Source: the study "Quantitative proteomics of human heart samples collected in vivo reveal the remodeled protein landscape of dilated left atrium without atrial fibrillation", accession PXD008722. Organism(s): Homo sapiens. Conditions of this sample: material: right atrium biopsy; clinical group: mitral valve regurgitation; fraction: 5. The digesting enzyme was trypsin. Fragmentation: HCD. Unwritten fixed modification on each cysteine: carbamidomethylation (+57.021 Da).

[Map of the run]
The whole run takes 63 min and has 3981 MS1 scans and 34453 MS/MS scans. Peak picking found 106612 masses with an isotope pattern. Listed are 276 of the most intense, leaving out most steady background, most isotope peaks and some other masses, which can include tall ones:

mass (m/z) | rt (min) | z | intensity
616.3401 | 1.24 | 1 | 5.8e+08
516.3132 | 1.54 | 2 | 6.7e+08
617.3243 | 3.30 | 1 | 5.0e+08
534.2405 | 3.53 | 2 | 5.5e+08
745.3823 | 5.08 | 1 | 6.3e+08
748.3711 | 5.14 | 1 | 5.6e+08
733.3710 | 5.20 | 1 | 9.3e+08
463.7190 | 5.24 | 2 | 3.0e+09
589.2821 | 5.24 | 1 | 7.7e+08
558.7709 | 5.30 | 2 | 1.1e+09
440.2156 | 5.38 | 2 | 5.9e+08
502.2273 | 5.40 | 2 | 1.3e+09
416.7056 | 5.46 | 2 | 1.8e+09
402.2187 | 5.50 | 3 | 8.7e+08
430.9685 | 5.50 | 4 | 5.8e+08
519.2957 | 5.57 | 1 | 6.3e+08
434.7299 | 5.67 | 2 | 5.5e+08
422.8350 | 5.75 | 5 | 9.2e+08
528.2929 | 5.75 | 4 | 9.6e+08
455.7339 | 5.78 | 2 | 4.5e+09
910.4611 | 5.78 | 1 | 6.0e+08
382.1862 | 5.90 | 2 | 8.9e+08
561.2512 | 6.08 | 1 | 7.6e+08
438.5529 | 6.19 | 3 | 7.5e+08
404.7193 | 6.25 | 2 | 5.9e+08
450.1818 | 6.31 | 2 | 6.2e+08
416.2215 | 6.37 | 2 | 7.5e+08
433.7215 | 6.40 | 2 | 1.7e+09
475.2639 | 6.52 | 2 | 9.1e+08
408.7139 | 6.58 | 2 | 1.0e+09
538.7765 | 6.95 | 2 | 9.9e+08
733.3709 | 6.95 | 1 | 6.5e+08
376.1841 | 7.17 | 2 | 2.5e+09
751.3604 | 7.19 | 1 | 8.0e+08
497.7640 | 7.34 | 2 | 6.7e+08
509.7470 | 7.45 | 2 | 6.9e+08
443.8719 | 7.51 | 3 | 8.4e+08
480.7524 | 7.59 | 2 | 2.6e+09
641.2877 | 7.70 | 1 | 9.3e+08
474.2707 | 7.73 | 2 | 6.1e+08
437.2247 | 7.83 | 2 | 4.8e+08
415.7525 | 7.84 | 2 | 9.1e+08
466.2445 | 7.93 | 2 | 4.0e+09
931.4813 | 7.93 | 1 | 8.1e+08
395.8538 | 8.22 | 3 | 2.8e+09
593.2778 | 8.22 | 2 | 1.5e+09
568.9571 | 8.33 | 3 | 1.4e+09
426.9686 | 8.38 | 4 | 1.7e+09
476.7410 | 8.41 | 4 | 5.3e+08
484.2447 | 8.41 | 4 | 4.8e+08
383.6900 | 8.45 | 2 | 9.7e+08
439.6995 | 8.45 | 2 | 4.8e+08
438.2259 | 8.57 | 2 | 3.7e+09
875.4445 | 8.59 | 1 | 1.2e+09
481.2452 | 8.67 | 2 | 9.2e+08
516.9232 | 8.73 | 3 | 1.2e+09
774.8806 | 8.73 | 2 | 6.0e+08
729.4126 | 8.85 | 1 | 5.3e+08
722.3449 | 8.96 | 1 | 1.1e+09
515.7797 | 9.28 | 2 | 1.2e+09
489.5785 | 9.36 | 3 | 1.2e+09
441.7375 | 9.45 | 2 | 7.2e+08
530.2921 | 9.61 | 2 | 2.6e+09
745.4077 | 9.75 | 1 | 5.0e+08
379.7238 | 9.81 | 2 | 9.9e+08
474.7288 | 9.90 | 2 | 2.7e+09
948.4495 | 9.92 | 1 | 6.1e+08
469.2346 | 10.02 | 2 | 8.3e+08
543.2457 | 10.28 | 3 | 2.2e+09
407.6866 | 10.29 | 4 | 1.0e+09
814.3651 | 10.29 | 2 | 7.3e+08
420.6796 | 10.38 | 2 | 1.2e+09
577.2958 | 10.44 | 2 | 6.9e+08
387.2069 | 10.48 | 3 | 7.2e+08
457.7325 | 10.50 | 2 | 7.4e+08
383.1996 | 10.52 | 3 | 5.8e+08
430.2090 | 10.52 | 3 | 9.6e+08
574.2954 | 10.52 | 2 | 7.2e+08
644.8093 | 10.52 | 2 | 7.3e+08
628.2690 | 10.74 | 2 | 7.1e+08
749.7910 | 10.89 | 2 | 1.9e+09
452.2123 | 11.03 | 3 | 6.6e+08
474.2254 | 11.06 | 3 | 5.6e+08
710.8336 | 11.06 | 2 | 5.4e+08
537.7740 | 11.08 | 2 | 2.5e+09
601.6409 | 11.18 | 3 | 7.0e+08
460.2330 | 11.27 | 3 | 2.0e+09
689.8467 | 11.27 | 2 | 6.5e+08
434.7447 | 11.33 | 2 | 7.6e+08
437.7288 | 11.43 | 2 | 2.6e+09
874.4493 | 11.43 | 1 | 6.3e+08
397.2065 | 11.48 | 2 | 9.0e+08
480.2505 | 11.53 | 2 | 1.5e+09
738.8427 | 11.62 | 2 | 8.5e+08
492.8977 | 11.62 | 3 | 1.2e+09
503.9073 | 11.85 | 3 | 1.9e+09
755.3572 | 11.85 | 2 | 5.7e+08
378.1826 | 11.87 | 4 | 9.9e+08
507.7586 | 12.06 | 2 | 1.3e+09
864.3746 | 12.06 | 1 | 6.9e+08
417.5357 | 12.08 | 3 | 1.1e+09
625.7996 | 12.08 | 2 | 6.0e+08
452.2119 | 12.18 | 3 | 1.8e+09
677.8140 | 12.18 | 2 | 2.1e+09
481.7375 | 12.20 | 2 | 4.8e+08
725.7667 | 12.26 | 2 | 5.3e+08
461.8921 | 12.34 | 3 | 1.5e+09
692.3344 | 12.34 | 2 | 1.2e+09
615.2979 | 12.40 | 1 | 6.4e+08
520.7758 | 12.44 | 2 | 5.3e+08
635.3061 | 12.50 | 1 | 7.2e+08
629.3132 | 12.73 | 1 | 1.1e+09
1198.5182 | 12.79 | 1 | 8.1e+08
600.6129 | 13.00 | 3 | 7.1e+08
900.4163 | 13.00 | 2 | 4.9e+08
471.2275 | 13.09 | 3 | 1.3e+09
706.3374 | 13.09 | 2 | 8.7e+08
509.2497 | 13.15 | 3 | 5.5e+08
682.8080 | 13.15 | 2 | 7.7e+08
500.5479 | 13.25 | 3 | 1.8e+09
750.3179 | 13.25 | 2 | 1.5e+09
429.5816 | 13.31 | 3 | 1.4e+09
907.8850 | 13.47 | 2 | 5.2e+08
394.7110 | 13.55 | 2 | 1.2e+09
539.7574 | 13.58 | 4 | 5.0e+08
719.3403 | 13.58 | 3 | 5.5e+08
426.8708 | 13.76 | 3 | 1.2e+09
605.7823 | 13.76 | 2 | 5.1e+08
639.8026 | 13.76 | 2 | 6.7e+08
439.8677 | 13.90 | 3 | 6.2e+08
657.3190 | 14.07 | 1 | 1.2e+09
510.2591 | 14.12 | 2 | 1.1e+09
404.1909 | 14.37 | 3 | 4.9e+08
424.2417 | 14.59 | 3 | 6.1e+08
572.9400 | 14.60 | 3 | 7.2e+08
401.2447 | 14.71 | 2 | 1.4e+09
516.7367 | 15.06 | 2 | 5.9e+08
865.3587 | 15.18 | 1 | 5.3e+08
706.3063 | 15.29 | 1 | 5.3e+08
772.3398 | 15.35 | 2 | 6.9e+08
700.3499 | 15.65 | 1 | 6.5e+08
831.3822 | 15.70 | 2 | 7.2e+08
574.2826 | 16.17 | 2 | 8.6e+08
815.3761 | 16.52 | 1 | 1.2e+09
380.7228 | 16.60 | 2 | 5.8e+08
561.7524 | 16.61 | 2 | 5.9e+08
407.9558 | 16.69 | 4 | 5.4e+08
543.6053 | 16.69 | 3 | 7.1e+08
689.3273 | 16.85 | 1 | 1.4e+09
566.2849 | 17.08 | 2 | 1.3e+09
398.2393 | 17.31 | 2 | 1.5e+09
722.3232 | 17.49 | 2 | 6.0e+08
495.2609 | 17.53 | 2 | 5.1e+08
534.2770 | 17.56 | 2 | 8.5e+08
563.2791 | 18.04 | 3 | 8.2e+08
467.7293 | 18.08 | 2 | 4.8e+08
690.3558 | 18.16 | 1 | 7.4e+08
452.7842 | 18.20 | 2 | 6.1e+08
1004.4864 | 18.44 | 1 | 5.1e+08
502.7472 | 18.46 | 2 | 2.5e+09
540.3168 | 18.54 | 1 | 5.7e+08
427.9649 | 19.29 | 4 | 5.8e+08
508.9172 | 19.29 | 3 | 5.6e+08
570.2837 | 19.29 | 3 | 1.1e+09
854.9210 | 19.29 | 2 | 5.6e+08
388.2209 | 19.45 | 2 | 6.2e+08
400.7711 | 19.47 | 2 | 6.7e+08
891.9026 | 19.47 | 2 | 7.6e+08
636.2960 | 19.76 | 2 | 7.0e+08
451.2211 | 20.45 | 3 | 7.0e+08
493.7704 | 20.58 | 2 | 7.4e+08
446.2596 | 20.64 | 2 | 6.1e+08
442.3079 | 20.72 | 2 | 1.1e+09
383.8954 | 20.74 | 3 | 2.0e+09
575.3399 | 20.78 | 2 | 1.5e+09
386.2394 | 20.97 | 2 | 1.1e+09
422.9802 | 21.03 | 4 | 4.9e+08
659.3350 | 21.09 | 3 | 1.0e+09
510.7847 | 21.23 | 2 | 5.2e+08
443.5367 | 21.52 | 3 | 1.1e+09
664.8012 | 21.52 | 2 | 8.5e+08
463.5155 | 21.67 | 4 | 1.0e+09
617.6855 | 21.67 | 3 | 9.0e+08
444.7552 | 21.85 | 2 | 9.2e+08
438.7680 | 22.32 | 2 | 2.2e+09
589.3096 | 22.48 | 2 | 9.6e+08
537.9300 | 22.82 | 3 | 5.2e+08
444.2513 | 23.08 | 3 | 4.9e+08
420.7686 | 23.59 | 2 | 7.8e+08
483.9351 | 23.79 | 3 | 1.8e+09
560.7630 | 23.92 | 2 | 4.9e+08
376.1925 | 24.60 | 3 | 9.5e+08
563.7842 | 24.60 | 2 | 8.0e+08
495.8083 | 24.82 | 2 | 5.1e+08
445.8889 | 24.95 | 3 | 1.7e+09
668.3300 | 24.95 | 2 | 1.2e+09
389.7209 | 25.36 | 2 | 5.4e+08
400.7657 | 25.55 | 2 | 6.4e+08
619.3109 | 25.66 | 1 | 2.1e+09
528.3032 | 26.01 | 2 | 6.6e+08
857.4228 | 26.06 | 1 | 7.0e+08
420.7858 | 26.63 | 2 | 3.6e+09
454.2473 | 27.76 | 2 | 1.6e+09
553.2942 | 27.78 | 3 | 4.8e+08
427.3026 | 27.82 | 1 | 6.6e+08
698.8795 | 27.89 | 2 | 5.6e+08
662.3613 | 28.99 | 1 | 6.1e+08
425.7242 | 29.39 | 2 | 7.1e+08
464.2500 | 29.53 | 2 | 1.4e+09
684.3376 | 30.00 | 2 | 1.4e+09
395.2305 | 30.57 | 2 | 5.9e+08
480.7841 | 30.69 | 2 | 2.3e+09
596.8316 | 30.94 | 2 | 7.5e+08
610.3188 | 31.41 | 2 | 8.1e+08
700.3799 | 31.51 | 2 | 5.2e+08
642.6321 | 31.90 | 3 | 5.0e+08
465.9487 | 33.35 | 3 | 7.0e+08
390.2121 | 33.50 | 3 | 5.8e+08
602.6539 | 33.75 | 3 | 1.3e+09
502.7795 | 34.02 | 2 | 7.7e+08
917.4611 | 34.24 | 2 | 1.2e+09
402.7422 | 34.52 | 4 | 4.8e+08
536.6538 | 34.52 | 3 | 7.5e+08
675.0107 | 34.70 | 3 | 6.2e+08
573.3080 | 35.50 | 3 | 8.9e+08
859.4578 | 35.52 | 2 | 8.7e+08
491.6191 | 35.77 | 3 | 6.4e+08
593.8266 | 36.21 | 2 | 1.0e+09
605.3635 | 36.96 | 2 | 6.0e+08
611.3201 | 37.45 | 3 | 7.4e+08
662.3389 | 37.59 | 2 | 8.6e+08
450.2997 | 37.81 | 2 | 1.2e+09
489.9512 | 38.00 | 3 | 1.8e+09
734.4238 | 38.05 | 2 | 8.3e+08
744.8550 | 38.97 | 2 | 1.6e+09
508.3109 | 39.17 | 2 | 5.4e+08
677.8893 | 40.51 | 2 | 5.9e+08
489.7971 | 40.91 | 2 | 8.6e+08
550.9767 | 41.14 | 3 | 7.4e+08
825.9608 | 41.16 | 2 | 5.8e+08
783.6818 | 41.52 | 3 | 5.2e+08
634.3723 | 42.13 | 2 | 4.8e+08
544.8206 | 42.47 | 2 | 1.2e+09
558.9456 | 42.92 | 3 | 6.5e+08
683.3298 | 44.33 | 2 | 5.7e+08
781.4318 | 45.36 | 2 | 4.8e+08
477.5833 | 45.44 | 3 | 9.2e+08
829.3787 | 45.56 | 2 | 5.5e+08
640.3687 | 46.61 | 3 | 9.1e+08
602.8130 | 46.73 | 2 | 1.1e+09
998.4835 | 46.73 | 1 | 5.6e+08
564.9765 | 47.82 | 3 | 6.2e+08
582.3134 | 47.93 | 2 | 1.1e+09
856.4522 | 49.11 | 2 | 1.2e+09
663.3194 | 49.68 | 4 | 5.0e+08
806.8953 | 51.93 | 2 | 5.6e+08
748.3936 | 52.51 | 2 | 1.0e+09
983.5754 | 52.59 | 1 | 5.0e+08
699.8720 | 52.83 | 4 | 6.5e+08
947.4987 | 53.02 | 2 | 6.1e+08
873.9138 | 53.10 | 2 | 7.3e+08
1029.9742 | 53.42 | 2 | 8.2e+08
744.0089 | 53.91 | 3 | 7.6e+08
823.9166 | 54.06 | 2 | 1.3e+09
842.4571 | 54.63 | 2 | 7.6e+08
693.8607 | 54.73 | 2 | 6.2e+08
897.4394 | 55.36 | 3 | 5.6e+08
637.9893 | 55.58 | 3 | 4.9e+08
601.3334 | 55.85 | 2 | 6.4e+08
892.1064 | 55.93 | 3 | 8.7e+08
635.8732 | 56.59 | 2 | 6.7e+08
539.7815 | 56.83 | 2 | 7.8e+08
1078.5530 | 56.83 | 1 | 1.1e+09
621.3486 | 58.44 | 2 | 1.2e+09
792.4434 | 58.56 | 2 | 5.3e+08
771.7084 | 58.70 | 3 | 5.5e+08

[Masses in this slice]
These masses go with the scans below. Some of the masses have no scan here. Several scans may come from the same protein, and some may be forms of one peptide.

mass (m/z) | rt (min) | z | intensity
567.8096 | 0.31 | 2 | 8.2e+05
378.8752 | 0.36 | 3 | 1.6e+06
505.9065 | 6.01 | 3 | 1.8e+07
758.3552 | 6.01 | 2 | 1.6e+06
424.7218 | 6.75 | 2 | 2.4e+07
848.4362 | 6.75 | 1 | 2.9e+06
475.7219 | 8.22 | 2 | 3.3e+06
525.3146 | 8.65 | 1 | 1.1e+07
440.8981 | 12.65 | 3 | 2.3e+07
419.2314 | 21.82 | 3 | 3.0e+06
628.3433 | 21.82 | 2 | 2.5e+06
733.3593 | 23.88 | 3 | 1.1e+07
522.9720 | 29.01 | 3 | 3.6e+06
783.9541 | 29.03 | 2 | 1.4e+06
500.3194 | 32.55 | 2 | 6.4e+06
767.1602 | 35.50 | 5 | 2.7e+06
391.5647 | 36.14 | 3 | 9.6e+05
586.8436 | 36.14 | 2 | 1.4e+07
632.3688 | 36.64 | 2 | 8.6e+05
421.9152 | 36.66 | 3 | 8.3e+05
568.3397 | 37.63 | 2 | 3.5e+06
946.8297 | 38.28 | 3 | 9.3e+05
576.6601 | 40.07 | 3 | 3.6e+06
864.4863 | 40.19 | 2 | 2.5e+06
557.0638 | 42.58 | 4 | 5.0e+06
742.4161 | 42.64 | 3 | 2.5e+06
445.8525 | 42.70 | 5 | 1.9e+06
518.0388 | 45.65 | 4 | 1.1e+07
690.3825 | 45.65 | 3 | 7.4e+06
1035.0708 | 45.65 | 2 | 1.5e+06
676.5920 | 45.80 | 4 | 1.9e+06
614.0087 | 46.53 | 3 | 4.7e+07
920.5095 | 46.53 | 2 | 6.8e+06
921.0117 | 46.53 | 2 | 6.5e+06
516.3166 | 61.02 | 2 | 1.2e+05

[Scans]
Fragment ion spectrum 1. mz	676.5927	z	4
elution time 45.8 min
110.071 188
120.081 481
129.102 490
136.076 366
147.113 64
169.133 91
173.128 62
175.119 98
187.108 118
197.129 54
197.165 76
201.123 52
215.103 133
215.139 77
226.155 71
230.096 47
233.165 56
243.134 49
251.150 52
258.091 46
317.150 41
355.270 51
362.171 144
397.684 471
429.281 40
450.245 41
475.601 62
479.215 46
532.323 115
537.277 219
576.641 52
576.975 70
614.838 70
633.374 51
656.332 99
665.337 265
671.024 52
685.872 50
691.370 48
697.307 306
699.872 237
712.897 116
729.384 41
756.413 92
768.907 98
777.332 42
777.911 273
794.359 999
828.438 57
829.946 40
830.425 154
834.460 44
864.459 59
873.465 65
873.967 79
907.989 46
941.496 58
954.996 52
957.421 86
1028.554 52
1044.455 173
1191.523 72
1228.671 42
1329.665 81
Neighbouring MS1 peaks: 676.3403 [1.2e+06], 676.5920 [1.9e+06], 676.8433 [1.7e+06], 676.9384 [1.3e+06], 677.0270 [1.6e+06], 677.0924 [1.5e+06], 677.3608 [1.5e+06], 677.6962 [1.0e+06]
Plausible peptides:
1. KLLSTGDDFGKVHLFSYPCSQFR isolated at M+1, secure
Peak labels:
ion	m/z
y6	794.359
Imm-F	120.081
y6^2+	397.684
Imm-Y	136.076
y5	697.307
b13^2+	699.872
y4	537.277
Imm-H	110.071
y8	1044.455
b8	830.425
y1	175.119
b14^2+	756.413
b3-H2O^2+	169.133
y7	957.421
b16^2+ isotope	873.967
y9	1191.523
b16^2+	873.465
internal LS-CO	173.128
b16-H2O^2+	864.459
internal HL	251.150
internal LS	201.123
b17^2+	954.996
b3	355.270
internal PC-CO	230.096
internal PC	258.091
y7^2+	479.215
y6-NH3	777.332
y3	450.245
b15^2+	829.946

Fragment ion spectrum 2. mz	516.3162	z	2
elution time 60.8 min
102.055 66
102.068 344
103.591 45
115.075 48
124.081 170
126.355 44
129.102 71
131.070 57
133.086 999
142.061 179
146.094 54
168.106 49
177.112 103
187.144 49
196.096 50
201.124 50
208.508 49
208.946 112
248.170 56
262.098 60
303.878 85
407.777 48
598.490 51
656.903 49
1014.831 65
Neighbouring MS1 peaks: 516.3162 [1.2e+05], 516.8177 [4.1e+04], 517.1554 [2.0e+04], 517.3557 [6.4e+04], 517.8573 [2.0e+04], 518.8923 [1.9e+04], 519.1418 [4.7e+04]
Plausible peptides: unassigned

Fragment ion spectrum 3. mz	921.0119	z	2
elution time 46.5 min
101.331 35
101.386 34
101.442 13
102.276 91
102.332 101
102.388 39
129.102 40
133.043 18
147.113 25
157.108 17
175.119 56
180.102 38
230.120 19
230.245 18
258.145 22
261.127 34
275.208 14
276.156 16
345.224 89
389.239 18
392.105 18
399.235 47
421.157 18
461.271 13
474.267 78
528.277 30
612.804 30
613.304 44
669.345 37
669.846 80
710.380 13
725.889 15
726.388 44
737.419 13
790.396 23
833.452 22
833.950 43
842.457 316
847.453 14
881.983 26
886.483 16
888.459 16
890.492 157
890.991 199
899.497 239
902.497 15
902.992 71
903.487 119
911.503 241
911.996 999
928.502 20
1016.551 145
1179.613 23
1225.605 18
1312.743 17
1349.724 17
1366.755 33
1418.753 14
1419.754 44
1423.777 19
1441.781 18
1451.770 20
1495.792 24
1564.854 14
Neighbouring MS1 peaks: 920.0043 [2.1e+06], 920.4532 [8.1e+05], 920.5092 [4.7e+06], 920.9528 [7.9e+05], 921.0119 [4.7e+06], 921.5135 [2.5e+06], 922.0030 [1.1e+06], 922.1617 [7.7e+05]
Plausible peptides:
1. RLEEMLRPLVEEGLR isolated at M+1, secure
Peak labels:
ion	m/z
p-NH3^2+	911.996
y14^2+	842.457
p-H2O^2+	911.503
y3	345.224
y4	474.267
y1	175.119
b3	399.235
y14-NH3^2+	833.950
b11	1366.755
b4	528.277
b12	1495.792
b14^2+	833.452
b7	928.502
y12-H2O	1423.777
y12	1441.781
y1-H2O	157.108
b11-NH3	1349.724
y11	1312.743

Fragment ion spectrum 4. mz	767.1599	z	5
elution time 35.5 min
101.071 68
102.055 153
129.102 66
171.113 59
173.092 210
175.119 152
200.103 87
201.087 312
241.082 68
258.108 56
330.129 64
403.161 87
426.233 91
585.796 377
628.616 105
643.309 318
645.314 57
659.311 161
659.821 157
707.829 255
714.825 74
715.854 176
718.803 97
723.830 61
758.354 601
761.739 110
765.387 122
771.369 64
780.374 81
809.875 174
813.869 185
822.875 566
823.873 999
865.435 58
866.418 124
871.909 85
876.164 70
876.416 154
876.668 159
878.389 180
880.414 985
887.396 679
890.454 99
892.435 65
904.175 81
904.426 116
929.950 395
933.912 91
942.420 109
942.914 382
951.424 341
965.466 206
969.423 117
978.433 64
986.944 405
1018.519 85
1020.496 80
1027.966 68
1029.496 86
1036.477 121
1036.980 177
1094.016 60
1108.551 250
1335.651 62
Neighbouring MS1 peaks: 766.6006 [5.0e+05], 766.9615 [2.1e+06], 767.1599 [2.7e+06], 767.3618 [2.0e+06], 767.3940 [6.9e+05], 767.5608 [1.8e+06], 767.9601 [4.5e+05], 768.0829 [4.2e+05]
Plausible peptides:
1. AEEPEEGHQGRESPIIVAQEETEDANEEAPLRDR isolated at M+1, probable
Peak labels:
ion	m/z
b15^2+	823.873
b16^2+	880.414
y15^2+	887.396
y13^2+	758.354
y14^2+	822.875
y17^2+	986.944
b17^2+	929.950
y16-NH3^2+	942.914
y10^2+	585.796
y16^2+	951.424
y11^2+	643.309
b2	201.087
y12^2+	707.829
a2	173.092
b18^2+	965.466
y14-H2O^2+	813.869
y15-H2O^2+	878.389
y18^2+ isotope	1036.980
Imm-E	102.055
y1	175.119
y18^2+	1036.477
y16-H2O^2+	942.420
b13^2+	718.803
internal AQ	200.103
b19^2+	1029.496
b16-NH3^2+	871.909
b19-H2O^2+	1020.496
Imm-Q	101.071
y18-NH3^2+	1027.966
y17-NH3^2+	978.433
b3	330.129
b20^2+	1094.016
internal VA	171.113
internal QE	258.108

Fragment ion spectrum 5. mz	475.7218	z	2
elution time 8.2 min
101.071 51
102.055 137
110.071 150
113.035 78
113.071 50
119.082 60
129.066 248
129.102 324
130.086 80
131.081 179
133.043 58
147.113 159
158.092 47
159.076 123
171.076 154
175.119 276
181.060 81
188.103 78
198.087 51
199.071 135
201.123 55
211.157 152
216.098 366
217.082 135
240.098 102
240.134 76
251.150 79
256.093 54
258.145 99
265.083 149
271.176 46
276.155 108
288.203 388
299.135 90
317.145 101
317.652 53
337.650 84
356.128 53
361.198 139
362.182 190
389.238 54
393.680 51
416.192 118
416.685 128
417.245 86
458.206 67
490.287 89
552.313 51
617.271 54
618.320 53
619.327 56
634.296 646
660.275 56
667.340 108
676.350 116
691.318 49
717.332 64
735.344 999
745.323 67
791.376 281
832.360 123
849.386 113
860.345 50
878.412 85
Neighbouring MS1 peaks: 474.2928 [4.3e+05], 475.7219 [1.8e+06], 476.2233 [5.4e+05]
Plausible peptides:
1. TNTCGELR, secure
Peak labels:
ion	m/z
y6	735.344
y5	634.296
y2	288.203
b2	216.098
y1	175.119
Imm-E	102.055
b2-NH3	199.071
y7-NH3^2+	416.685
y7-NH3	832.360
y7-H2O^2+	416.192
y7	849.386
b3	317.145
b3-H2O	299.135
y3	417.245
a2	188.103
y6-H2O	717.332
Imm-C(cam)	133.043
y5-NH3	617.271
y5^2+	317.652
b2-H2O	198.087
y1-NH3	158.092
y2-NH3	271.176

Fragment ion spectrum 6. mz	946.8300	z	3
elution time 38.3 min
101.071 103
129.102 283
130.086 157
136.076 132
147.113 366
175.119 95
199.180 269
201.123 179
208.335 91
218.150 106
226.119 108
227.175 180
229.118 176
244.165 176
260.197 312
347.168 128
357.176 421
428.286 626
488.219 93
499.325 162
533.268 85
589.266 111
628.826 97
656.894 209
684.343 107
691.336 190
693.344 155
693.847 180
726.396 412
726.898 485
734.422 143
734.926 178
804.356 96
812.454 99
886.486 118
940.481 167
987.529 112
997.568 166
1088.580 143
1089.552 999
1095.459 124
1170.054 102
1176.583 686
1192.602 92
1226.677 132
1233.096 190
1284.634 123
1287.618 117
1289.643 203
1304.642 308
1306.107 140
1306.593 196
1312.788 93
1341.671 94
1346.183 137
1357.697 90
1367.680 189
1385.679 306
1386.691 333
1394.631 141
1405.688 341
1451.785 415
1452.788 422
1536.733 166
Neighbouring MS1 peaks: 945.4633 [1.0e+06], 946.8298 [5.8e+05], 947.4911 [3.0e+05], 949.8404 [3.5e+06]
Plausible peptides:
1. FRKPYNVESYTPQTQGKYEFILK isolated at M+2, probable
Peak labels:
ion	m/z
y12^2+ isotope	726.898
y12 isotope	1452.788
y12	1451.785
y12^2+	726.396
y1	147.113
b11 isotope	1386.691
y2	260.197
b11	1385.679
y1-H2O	129.102
b11-H2O	1367.680
b11^2+ isotope	693.847
p-NH3^3+	940.481
y8	997.568
y1-NH3	130.086
b11^2+	693.344
Imm-Y	136.076
y10	1226.677
b10	1284.634
b11-H2O^2+	684.343
Imm-Q	101.071
y6	812.454

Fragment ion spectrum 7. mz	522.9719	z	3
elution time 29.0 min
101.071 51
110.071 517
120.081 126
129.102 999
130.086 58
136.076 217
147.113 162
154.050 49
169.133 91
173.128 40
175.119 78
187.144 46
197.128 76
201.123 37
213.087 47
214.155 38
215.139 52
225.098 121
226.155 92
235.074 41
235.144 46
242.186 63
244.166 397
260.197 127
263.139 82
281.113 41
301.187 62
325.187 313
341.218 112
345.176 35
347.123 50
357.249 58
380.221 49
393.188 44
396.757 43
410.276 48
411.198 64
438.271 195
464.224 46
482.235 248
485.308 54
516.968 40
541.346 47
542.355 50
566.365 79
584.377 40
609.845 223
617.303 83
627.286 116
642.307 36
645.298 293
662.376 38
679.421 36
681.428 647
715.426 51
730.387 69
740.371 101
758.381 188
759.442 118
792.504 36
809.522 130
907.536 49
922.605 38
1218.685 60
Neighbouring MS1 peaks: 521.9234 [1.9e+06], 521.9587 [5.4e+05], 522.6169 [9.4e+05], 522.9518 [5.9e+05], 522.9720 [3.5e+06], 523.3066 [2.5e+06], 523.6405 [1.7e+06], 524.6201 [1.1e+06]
Plausible peptides:
1. HSSVAYLKPVQLPK, secure
Peak labels:
ion	m/z
y1-H2O	129.102
y6	681.428
Imm-H	110.071
y2	244.166
internal PVQ	325.187
b6	645.298
b5	482.235
Imm-Y	136.076
internal PVQL	438.271
b7	758.381
y1	147.113
y7	809.522
b2	225.098
b6-H2O	627.286
y6^2+	341.218
b7-H2O	740.371
y2-H2O	226.155
internal PV-CO	169.133
a6	617.303
internal PV	197.128
a7	730.387
b4	411.198
internal LK	242.186
y1-NH3	130.086
y3	357.249
y4	485.308
Imm-Q	101.071
y13^2+	715.426
b5-H2O	464.224
b4-H2O	393.188
y5	584.377
p-H2O^3+	516.968
y8	922.605
b12^2+	662.376
y7-NH3	792.504
internal SSVA	345.176

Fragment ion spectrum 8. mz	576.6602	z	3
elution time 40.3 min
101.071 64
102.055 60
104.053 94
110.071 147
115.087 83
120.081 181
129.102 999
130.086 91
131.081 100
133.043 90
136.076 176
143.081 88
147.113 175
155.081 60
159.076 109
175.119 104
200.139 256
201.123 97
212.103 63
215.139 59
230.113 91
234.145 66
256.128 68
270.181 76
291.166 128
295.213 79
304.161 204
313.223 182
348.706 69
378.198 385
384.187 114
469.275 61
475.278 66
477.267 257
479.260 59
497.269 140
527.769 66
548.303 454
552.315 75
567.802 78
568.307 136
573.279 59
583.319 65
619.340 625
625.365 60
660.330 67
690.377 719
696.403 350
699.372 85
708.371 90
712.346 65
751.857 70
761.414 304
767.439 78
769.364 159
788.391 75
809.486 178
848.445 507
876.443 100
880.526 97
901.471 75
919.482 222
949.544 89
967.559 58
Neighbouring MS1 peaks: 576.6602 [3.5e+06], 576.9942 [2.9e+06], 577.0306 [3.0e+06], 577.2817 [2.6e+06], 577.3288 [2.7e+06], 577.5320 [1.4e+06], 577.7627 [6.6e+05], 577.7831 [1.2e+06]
Plausible peptides:
1. AKIPGTGALASAAAAVSGSK, secure
Peak labels:
ion	m/z
y1-H2O	129.102
y8	690.377
y7	619.340
y10	848.445
y6	548.303
y4	378.198
b8	696.403
y9	761.414
y5	477.267
b2	200.139
y11	919.482
b3	313.223
b9	809.486
y1	147.113
internal PGTGAL	497.269
y3	291.166
internal PGTGA	384.187
internal GT	159.076
internal GT-CO	131.081
b10	880.526
internal TGA	230.113
y1-NH3	130.086
y17^2+	708.371
b11-H2O	949.544
internal AA	143.081
y17-H2O^2+	699.372
internal AA-CO	115.087
b3-H2O	295.213
y11-H2O	901.471
b8^2+	348.706
internal PGT	256.128
y2	234.145
b11-H2O^2+	475.278
internal TGA-H2O	212.103
internal PG	155.081
b7	625.365
b11	967.559

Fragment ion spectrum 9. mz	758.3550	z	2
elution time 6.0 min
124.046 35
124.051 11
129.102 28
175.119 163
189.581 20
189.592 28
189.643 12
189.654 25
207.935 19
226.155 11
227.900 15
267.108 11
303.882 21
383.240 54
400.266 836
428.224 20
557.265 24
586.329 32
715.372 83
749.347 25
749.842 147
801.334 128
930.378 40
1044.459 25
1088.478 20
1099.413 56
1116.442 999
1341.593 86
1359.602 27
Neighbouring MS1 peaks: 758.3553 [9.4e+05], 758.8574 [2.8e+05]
Plausible peptides:
1. RAAEEEDEADPKR, secure
Peak labels:
ion	m/z
b10	1116.442
y3	400.266
y1	175.119
p-NH3^2+	749.842
b7	801.334
b12	1341.593
y6	715.372
b10-NH3	1099.413
y3-NH3	383.240
b8	930.378
y5	586.329
y12	1359.602
p-H2O^2+	749.347
b5	557.265
y9	1088.478
b4	428.224
internal PK	226.155

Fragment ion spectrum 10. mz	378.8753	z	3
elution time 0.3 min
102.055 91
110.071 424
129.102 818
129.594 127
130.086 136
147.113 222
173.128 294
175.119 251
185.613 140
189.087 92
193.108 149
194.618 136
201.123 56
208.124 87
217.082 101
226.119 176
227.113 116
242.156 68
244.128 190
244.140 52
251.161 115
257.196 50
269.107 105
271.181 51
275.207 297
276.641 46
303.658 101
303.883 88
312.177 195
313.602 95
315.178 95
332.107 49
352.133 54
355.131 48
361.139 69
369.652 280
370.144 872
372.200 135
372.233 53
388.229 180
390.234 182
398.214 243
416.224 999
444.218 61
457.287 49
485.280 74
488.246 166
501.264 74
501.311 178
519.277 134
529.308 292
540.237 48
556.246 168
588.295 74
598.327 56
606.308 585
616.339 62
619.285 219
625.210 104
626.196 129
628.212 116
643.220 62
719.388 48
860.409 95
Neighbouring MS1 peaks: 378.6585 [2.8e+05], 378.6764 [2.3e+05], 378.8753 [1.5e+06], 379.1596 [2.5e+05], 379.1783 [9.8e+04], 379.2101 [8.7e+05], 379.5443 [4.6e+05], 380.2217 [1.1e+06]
Plausible peptides:
1. SRATLSEDKK, secure
Peak labels:
ion	m/z
b4	416.224
y1-H2O	129.102
y5	606.308
y2	275.207
b5	529.308
b4-H2O	398.214
y1	147.113
y3	390.234
a4	388.229
a5	501.311
y1-NH3	130.086
y4	519.277
y2-NH3^2+	129.594
b2-NH3	227.113
y5^2+	303.658
b3	315.178
b8	860.409
Imm-E	102.055
y4-H2O	501.264
y5-H2O	588.295
b6	616.339
b6-H2O	598.327
b2	244.140
y2-H2O	257.196
internal SED	332.107
y6	719.388

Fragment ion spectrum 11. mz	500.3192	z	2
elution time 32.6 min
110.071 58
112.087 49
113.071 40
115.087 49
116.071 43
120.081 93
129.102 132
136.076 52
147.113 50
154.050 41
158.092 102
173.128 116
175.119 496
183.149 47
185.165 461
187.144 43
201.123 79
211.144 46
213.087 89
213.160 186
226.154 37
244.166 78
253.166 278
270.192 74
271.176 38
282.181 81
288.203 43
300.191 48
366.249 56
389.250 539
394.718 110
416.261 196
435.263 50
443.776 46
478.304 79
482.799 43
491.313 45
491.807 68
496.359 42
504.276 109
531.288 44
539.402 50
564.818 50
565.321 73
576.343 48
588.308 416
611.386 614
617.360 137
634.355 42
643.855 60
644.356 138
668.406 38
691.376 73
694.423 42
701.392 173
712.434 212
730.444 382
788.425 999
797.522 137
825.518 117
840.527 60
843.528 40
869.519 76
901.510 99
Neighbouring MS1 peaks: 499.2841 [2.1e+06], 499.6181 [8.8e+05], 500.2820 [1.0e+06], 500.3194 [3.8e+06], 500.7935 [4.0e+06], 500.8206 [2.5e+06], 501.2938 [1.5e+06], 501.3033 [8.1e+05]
Plausible peptides:
1. LRLIDTLR, secure
Peak labels:
ion	m/z
b5	611.386
y3	389.250
y1	175.119
y6	730.444
b2-NH3	253.166
b6	712.434
y5	617.360
a7	797.522
b7	825.518
y4	504.276
y1-NH3	158.092
y7-NH3	869.519
b2	270.192
p-NH3^2+	491.807
b3-NH3	366.249
y7-NH3^2+	435.263
Imm-R-NH3	112.087
y7^2+	443.776
p-H2O^2+	491.313
y2	288.203
b4	496.359
b6-H2O	694.423
y2-NH3	271.176
Probable co-eluting peptide: VLSIGDGIAR/2 at m/z 500.79, with b2 213.160, b3 300.191, y4 416.261, y5 531.288, y6 588.308, y7 701.392, y8 788.425, y9 901.510

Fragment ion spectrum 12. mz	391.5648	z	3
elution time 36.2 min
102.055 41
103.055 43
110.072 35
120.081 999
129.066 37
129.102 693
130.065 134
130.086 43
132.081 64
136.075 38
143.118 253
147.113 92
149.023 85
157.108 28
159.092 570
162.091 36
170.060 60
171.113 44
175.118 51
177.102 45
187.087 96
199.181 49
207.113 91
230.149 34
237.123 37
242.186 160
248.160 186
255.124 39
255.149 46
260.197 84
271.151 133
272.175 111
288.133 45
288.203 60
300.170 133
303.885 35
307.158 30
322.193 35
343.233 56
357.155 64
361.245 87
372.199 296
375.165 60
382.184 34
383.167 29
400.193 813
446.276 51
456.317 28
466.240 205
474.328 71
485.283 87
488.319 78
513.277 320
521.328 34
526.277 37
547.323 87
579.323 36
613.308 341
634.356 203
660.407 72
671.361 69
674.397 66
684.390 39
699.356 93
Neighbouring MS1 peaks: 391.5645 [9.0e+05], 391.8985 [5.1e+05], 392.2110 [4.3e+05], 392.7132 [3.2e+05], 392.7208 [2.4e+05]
Plausible peptides:
1. RNEIWLLKT, secure
Peak labels:
ion	m/z
b3	400.193
Imm-W	159.092
b4	513.277
a3	372.199
y2	248.160
b2	271.151
b5	699.356
a4	485.283
y3	361.245
y5	660.407
y4	474.328
a5	671.361
y3-H2O	343.233
y1-H2O	102.055
y5-NH3^2+	322.193
b3-H2O	382.184
y2-H2O	230.149
b3-NH3	383.167
y4-H2O	456.317

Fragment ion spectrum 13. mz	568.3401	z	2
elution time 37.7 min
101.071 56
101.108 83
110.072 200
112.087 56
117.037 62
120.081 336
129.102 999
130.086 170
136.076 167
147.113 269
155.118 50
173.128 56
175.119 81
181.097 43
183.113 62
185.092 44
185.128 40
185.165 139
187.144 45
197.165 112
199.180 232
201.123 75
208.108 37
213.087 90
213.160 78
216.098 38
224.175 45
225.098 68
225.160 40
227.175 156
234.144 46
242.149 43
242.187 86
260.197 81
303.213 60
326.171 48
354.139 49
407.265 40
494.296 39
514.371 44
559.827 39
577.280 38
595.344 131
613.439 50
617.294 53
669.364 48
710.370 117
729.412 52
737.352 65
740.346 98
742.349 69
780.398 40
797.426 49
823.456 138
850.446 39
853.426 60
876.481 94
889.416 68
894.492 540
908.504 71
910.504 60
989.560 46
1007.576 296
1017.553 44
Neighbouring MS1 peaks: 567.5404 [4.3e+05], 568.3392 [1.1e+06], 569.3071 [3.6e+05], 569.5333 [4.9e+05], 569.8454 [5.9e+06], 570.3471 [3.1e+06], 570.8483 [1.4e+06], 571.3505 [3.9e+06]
Plausible peptides:
1. KLALDTSFLK, secure
Peak labels:
ion	m/z
y1-H2O	129.102
y8	894.492
Imm-F	120.081
y9	1007.576
y1	147.113
y1-NH3	130.086
y7	823.456
y5	595.344
y6	710.370
b8	876.481
b2	242.187
a1	101.108
y2	260.197
b7	729.412
b9	989.560
b2-H2O	224.175
b2-NH3	225.160
y3	407.265
p-NH3^2+	559.827
y4	494.296

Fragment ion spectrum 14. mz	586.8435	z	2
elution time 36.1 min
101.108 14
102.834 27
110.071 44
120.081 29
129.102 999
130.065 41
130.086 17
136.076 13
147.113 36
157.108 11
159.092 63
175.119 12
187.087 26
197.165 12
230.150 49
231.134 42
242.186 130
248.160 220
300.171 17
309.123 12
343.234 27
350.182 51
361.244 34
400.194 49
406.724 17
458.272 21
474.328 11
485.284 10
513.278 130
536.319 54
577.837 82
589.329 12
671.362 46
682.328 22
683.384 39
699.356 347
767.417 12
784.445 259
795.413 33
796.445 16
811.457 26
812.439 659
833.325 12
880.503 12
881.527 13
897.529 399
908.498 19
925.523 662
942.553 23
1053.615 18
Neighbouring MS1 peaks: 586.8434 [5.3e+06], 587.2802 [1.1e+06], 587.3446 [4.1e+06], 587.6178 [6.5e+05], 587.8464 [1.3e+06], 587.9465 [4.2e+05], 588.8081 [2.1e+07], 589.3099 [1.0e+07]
Same neutral mass as scan 12, in a different charge state and at about the same time. Shared peaks include scan 12's b3, b4, b5, y2, y3 and y4.
Plausible peptides:
1. RNEIWLLKT, secure
Peak labels:
ion	m/z
b7	925.523
b6	812.439
a7	897.529
b5	699.356
a6	784.445
y2	248.160
internal LK	242.186
b4	513.278
p-H2O^2+	577.837
Imm-W	159.092
b5^2+	350.182
b3	400.194
y2-H2O	230.150
a5	671.362
y2-NH3	231.134
y3	361.244
b6-NH3	795.413
y3-H2O	343.234
b5-NH3	682.328
b7-NH3	908.498
b8	1053.615
b6^2+	406.724
internal IW	300.171
Imm-K	101.108
y4	474.328
a4	485.284

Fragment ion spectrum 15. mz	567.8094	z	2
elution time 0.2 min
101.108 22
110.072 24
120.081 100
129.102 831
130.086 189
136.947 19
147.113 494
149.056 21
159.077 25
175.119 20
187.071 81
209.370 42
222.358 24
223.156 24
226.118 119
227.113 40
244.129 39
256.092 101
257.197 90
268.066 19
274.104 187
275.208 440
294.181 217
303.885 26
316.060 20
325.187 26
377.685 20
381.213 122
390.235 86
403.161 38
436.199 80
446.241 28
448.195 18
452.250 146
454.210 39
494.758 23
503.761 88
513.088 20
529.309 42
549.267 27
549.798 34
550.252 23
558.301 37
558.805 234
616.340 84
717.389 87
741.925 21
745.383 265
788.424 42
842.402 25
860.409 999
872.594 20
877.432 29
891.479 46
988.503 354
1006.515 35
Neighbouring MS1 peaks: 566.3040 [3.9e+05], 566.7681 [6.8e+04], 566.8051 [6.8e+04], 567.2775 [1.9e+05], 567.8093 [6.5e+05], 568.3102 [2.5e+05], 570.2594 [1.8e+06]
The same neutral mass as scan 10, in a different charge state and at about the same time. The peaks in common include that scan's b5, b6, b8, y1, y2 and y3.
Plausible peptides:
1. SRATLSEDKK, secure
Peak labels:
ion	m/z
b8	860.409
y1-H2O	129.102
y1	147.113
y2	275.208
b9	988.503
b7	745.383
p-H2O^2+	558.805
y1-NH3	130.086
y2-H2O	257.197
a7	717.389
y3	390.235
b6	616.340
y8	891.479
b5	529.309
b2-NH3	227.113
internal DK	244.129
y8^2+	446.241
b8-H2O	842.402
b9^2+	494.758
Imm-K	101.108

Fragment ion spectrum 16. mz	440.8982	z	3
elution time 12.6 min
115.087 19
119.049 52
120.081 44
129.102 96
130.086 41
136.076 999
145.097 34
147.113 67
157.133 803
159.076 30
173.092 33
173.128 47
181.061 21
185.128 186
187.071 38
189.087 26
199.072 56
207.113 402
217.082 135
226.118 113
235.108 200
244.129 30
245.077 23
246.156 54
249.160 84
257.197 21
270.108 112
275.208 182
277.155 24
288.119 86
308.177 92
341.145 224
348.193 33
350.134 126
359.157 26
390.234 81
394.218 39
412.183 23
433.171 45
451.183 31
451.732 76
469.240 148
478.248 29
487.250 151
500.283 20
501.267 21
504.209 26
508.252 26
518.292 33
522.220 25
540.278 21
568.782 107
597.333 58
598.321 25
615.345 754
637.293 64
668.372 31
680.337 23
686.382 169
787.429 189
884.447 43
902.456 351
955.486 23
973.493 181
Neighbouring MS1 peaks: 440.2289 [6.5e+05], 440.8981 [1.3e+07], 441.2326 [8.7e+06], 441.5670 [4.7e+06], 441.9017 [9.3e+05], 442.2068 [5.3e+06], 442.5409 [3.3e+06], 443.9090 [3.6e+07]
Plausible peptides:
1. ALYADTAPQDKK, secure
Peak labels:
ion	m/z
Imm-Y	136.076
a2	157.133
y5	615.345
internal YA-CO	207.113
y8	902.456
internal PQD	341.145
internal YA	235.108
y7	787.429
b2	185.128
y2	275.208
y9	973.493
y6	686.382
y9^2+	487.250
internal PQDK	469.240
internal DT	217.082
internal YAD	350.134
internal PQ	226.118
internal ADT-H2O	270.108
y10^2+	568.782
y1-H2O	129.102
y5^2+	308.177
internal ADT	288.119
internal LY-CO	249.160
y3	390.234
y8^2+	451.732
y1	147.113
y5-H2O	597.333
internal DT-H2O	199.072
y8-H2O	884.447
y1-NH3	130.086
y7^2+	394.218
internal AD	187.071
internal TA-CO	145.097
internal TA	173.092
y4	518.292
b3	348.193
internal YADT	451.183
y6-H2O	668.372
internal DK	244.129
internal AD-CO	159.076
y9-H2O^2+	478.248
internal DT-CO	189.087
internal ADTA	359.157
y5-NH3	598.321
internal LY	277.155
y9-H2O	955.486
internal APQD	412.183
y2-H2O	257.197
y4-NH3	501.267
y4-H2O	500.283

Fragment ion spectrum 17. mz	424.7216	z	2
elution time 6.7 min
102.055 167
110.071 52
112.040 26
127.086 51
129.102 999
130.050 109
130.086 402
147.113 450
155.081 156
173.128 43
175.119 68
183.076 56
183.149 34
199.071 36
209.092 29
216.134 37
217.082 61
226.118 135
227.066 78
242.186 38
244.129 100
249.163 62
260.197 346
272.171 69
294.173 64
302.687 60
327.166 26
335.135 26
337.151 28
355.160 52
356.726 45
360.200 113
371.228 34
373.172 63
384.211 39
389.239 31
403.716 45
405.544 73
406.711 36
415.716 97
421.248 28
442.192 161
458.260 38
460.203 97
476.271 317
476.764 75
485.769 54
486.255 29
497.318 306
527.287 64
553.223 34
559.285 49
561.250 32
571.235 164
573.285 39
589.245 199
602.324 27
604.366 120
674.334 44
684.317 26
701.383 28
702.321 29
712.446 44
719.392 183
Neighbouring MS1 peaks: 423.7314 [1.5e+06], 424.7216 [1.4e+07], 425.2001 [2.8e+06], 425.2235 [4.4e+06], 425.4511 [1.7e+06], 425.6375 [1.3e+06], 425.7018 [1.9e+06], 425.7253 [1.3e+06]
Plausible peptides:
1. (ac)-SDKSELK, secure
Peak labels:
ion	m/z
y1-H2O	129.102
y1	147.113
y1-NH3	130.086
y2	260.197
y4	476.271
b5	589.245
y6	719.392
a1	102.055
b5-H2O	571.235
b4-H2O	442.192
y5	604.366
y6^2+	360.200
b1	130.050
internal DK	244.129
p-H2O^2+	415.716
b4	460.203
b2-H2O	227.066
y5-NH3^2+	294.173
b3	373.172
a2	217.082
y5^2+	302.687
b3-H2O	355.160
y2-H2O	242.186
y4-H2O	458.260
internal KS	216.134
y3-H2O	371.228
a5	561.250
y3	389.239
y6-H2O	701.383
b6-H2O	684.317

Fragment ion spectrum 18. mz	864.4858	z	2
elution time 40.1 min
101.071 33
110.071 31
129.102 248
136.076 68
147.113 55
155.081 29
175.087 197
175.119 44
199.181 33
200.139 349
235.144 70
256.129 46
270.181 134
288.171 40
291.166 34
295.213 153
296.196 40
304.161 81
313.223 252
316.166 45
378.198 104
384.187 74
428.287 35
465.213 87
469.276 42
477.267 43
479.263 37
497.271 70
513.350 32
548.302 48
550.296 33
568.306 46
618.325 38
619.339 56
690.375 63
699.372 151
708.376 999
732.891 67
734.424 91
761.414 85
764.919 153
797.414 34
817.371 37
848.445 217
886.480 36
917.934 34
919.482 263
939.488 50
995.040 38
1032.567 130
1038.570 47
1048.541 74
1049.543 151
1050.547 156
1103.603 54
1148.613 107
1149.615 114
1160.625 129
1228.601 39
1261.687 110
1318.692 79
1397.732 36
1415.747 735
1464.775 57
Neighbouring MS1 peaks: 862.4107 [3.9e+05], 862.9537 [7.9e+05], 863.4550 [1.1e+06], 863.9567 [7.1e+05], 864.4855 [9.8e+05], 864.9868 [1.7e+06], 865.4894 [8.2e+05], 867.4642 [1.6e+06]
Same neutral mass as scan 8, at another charge and at about the same time. Shared peaks include scan 8's y5, y6, y7, y8, y9, y10, y11 and y17^2+.
Plausible peptides:
1. AKIPGTGALASAAAAVSGSK, secure
Peak labels:
ion	m/z
y17^2+	708.376
y17	1415.747
b2	200.139
y11	919.482
b3	313.223
y1-H2O	129.102
y10	848.445
b3-H2O	295.213
y18^2+	764.919
y17-H2O^2+	699.372
y12	1032.567
y14	1160.625
y4	378.198
y9	761.414
y16	1318.692
internal PGTGA	384.187
internal PGTGAL	497.271
y8	690.375
y7	619.339
y1	147.113
y13	1103.603
y6	548.302
internal PGT	256.129
y5	477.267
b3-NH3	296.196
y17-H2O	1397.732
y3	291.166
internal PG	155.081

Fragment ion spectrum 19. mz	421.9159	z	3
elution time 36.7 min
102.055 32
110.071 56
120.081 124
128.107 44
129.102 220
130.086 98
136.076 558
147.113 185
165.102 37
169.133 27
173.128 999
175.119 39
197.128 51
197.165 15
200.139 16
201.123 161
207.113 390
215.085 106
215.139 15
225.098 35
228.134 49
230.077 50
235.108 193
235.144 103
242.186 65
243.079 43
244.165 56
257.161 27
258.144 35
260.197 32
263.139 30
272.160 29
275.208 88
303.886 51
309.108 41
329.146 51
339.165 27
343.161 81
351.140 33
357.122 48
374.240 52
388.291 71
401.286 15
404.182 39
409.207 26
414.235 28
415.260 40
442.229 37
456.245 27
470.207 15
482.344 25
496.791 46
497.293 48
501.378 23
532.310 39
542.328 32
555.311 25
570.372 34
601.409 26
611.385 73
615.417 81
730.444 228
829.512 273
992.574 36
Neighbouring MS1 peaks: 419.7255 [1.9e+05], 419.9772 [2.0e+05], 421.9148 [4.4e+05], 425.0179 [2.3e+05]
Plausible peptides:
1. SLAYVDNILKK, secure
Peak labels:
ion	m/z
a2	173.128
Imm-Y	136.076
internal AY-CO	207.113
y7	829.512
y6	730.444
y1-H2O	129.102
internal AY	235.108
y1	147.113
b2	201.123
internal YV-CO	235.144
y1-NH3	130.086
y2	275.208
internal DNI	343.161
y5	615.417
y3	388.291
internal LK	242.186
a3	244.165
internal VDN	329.146
internal DN	230.077
internal NI	228.134
y8^2+ isotope	497.293
y8^2+	496.791
y7^2+	415.260
y9^2+	532.310
internal VDNI	442.229
y8	992.574
internal YV	263.139
b3	272.160
internal DNIL	456.245
y4	501.378
internal NI-CO	200.139

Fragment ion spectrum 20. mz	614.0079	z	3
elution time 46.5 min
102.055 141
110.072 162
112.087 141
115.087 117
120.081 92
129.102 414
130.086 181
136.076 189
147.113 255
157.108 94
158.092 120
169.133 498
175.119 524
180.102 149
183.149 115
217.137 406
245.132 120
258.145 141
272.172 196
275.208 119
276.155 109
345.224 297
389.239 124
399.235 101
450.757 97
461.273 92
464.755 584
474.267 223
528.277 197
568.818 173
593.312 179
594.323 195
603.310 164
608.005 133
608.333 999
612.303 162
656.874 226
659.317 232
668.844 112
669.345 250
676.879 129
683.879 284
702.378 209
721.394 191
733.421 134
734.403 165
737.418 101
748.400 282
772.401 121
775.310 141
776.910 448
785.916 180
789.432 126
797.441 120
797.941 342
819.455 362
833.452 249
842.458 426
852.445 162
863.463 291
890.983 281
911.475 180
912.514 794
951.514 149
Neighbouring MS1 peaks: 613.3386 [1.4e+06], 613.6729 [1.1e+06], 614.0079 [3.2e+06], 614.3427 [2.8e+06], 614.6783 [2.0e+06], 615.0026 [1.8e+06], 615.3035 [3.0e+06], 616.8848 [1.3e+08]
Plausible peptides:
1. RLEEMLRPLVEEGLR, secure
Peak labels:
ion	m/z
p-NH3^3+	608.333
y8	912.514
b7^2+	464.755
y1	175.119
b13^2+	776.910
y14^2+	842.458
internal ML-CO	217.137
y3	345.224
b11^2+	683.879
b12^2+	748.400
b14^2+	833.452
b5	659.317
y11^2+	656.874
y4	474.267
y6	702.378
b4	528.277
y12^2+	721.394
b7-NH3	911.475
y13^2+	785.916
y5	603.310
Imm-E	102.055
Imm-R-NH3	112.087
p-H2O^3+	608.005
b6	772.401
y1-NH3	158.092
internal ML	245.132
b3	399.235
y1-H2O	157.108

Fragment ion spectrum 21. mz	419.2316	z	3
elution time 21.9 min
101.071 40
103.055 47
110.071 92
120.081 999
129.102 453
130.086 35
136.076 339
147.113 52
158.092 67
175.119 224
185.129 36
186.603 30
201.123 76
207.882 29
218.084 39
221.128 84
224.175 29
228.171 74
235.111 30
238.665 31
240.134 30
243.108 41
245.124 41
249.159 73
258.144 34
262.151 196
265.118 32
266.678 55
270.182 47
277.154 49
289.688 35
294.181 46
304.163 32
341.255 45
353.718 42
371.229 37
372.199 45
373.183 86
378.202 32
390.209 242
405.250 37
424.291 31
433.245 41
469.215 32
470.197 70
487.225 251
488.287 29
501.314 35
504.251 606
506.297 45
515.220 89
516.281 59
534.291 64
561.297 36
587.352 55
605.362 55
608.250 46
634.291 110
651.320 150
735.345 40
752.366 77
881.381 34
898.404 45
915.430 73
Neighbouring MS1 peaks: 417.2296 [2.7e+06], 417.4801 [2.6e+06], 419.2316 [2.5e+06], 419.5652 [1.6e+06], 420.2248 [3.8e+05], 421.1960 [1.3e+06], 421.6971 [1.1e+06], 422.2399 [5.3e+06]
Plausible peptides:
1. VKIYTFNQSR, secure
Peak labels:
ion	m/z
Imm-F	120.081
y4	504.251
Imm-Y	136.076
y4-NH3	487.225
y3	390.209
y1	175.119
y2	262.151
y5	651.320
y5-NH3	634.291
y3-NH3	373.183
y6	752.366
b2	228.171
y7	915.430
internal IY-CO	249.159
y1-NH3	158.092
b5-H2O	587.352
b5	605.362
internal IY	277.154
b5-H2O^2+	294.181
y3-H2O	372.199
b3	341.255
internal KIYT	506.297
y7-NH3	898.404
y2-NH3	245.124
internal NQ	243.108
Imm-Q	101.071
y6-NH3	735.345
internal KIY	405.250
internal YT	265.118
internal IYT	378.202
y3-H2O^2+	186.603

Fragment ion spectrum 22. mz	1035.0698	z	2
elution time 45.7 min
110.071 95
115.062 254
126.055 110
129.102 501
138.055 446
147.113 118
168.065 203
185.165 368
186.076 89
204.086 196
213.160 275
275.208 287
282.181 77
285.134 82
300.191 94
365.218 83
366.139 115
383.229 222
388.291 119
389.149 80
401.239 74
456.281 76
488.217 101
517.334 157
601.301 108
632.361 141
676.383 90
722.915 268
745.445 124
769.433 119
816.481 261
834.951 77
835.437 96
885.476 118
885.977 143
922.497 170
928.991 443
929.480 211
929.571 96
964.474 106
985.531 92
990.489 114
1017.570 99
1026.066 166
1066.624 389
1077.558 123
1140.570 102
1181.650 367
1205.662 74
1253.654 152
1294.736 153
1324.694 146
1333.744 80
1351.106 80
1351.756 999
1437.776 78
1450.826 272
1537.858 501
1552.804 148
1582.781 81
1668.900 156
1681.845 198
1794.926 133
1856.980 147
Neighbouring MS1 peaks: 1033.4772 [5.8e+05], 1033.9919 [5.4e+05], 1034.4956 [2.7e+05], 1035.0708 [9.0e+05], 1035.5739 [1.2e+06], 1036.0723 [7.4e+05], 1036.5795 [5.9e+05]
Plausible peptides:
1. VISTMSVGIDHLALDEIKK, secure
Peak labels:
ion	m/z
y12	1351.756
y1-H2O	129.102
y14	1537.858
y17^2+	928.991
y9	1066.624
a2	185.165
y10	1181.650
y2	275.208
b2	213.160
y13	1450.826
y7	816.481
b4-H2O	383.229
b16	1681.845
p-H2O^2+	1026.066
y4	517.334
y15	1668.900
y11	1294.736
b12	1253.654
b15	1552.804
y17	1856.980
b13	1324.694
y16^2+ isotope	885.977
y5	632.361
b17	1794.926
y6	745.445
y3	388.291
y14^2+	769.433
y1	147.113
y16^2+	885.476
b6-H2O	601.301
b11	1140.570
y8	929.571
Imm-H	110.071
b3	300.191
y18^2+	985.531
y12^2+	676.383
y12-H2O	1333.744
b14	1437.776
y15^2+	834.951
b3-H2O	282.181
b4	401.239

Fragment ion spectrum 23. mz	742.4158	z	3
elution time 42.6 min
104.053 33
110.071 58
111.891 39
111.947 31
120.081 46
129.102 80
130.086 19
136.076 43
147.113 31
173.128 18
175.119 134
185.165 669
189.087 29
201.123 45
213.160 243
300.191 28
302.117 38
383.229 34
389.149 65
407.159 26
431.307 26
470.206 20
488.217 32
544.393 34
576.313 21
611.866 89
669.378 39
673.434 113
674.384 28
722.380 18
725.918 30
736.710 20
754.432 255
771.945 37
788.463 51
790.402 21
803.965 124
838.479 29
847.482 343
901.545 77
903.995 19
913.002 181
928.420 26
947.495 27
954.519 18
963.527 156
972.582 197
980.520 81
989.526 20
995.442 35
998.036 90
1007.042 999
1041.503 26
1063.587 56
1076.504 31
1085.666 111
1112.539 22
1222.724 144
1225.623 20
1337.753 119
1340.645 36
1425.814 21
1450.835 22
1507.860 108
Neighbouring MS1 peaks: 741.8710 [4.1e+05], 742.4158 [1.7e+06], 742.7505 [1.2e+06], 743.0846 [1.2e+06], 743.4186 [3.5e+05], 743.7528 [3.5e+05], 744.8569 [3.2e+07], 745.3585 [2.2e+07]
Compared with scan 22, the neutral mass is about 156.10 Da heavier. Recurring here: that scan's b2 and b3. Moved by the same mass: that scan's y2 to 431.307 (y3 here), y3 to 544.393 (y4 here), y4 to 673.434 (y5 here), y5 to 788.463 (y6 here), y6 to 901.545 (y7 here).
Plausible peptides:
1. VISTMSVGIDHLALDEIKKR, secure
Peak labels:
ion	m/z
y18^2+	1007.042
a2	185.165
y15^2+	847.482
y13^2+	754.432
b2	213.160
y8	972.582
y16^2+	913.002
y17^2+	963.527
y10	1222.724
y1	175.119
y14^2+	803.965
y11	1337.753
y5	673.434
y9	1085.666
y13	1507.860
y18-H2O^2+	998.036
y10^2+	611.866
y7	901.545
Imm-H	110.071
y19^2+	1063.587
y6	788.463
internal IS	201.123
y11^2+	669.378
b4-H2O	383.229
y4	544.393
Imm-M	104.053
y12^2+	725.918
y15-H2O^2+	838.479
internal ST	189.087
b3	300.191
internal STMS	407.159
y3	431.307
y12	1450.835
y16-H2O^2+	903.995
internal IS-CO	173.128
y17-H2O^2+	954.519

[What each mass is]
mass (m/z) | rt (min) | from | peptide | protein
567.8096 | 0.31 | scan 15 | SRATLSEDKK | ACAD9
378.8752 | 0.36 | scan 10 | SRATLSEDKK | ACAD9
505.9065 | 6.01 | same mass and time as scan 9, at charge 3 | RAAEEEDEADPKR | PTMS
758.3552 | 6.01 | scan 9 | RAAEEEDEADPKR | PTMS
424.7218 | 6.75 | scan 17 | (ac)-SDKSELK | DYNC1I2
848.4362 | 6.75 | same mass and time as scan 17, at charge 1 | (ac)-SDKSELK | DYNC1I2
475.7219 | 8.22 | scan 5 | TNTCGELR | DARS2
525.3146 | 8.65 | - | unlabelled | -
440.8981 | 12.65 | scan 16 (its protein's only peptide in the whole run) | ALYADTAPQDKK | SRL (rests on one peptide)
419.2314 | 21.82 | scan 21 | VKIYTFNQSR | UGP2
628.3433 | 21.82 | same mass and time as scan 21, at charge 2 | VKIYTFNQSR | UGP2
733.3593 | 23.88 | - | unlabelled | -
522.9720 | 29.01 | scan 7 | HSSVAYLKPVQLPK | LMOD3
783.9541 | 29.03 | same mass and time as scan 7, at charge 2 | HSSVAYLKPVQLPK | LMOD3
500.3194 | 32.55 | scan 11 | LRLIDTLR | PSMD12
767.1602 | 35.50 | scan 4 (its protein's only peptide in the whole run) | AEEPEEGHQGRESPIIVAQEETEDANEEAPLRDR isolated at M+1 | SRL (rests on one peptide)
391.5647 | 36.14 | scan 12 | RNEIWLLKT | HEBP1
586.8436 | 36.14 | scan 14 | RNEIWLLKT | HEBP1
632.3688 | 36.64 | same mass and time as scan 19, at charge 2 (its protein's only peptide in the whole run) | SLAYVDNILKK | PKN2 (rests on one peptide)
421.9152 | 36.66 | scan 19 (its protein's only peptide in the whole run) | SLAYVDNILKK | PKN2 (rests on one peptide)
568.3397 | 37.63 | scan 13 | KLALDTSFLK | LMOD3
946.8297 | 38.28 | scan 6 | FRKPYNVESYTPQTQGKYEFILK isolated at M+2 | C8B
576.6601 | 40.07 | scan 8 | AKIPGTGALASAAAAVSGSK | RTN2
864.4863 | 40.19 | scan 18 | AKIPGTGALASAAAAVSGSK | RTN2
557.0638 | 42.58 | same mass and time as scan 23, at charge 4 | VISTMSVGIDHLALDEIKKR | GRHPR
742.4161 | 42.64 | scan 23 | VISTMSVGIDHLALDEIKKR | GRHPR
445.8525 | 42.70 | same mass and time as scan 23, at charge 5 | VISTMSVGIDHLALDEIKKR | GRHPR
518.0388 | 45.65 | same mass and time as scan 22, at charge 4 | VISTMSVGIDHLALDEIKK | GRHPR
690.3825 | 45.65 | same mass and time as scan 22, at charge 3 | VISTMSVGIDHLALDEIKK | GRHPR
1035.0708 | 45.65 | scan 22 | VISTMSVGIDHLALDEIKK | GRHPR
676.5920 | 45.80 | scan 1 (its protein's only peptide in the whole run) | KLLSTGDDFGKVHLFSYPCSQFR isolated at M+1 | EML1 (rests on one peptide)
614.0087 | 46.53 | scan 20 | RLEEMLRPLVEEGLR | ALAD
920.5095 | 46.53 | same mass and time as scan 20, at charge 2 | RLEEMLRPLVEEGLR | ALAD
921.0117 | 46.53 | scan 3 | RLEEMLRPLVEEGLR isolated at M+1 | ALAD
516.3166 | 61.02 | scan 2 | unlabelled | -

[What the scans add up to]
- Scans 4 and 16: 2 peptides of Isoform 2 of Sarcalumenin (SRL, Q86TD4-1). These scans cover residues 54-65 and 461-494 of its 932 residues.
- Scans 7 and 13: 2 peptides of Leiomodin-3 (LMOD3, Q0VAK6). These scans cover residues 220-229 and 544-557 of its 560 residues.
- Scans 22 and 23: 2 peptides of Glyoxylate reductase/hydroxypyruvate reductase (GRHPR, Q9UBQ7). These scans cover residues 77-96 of its 328 residues.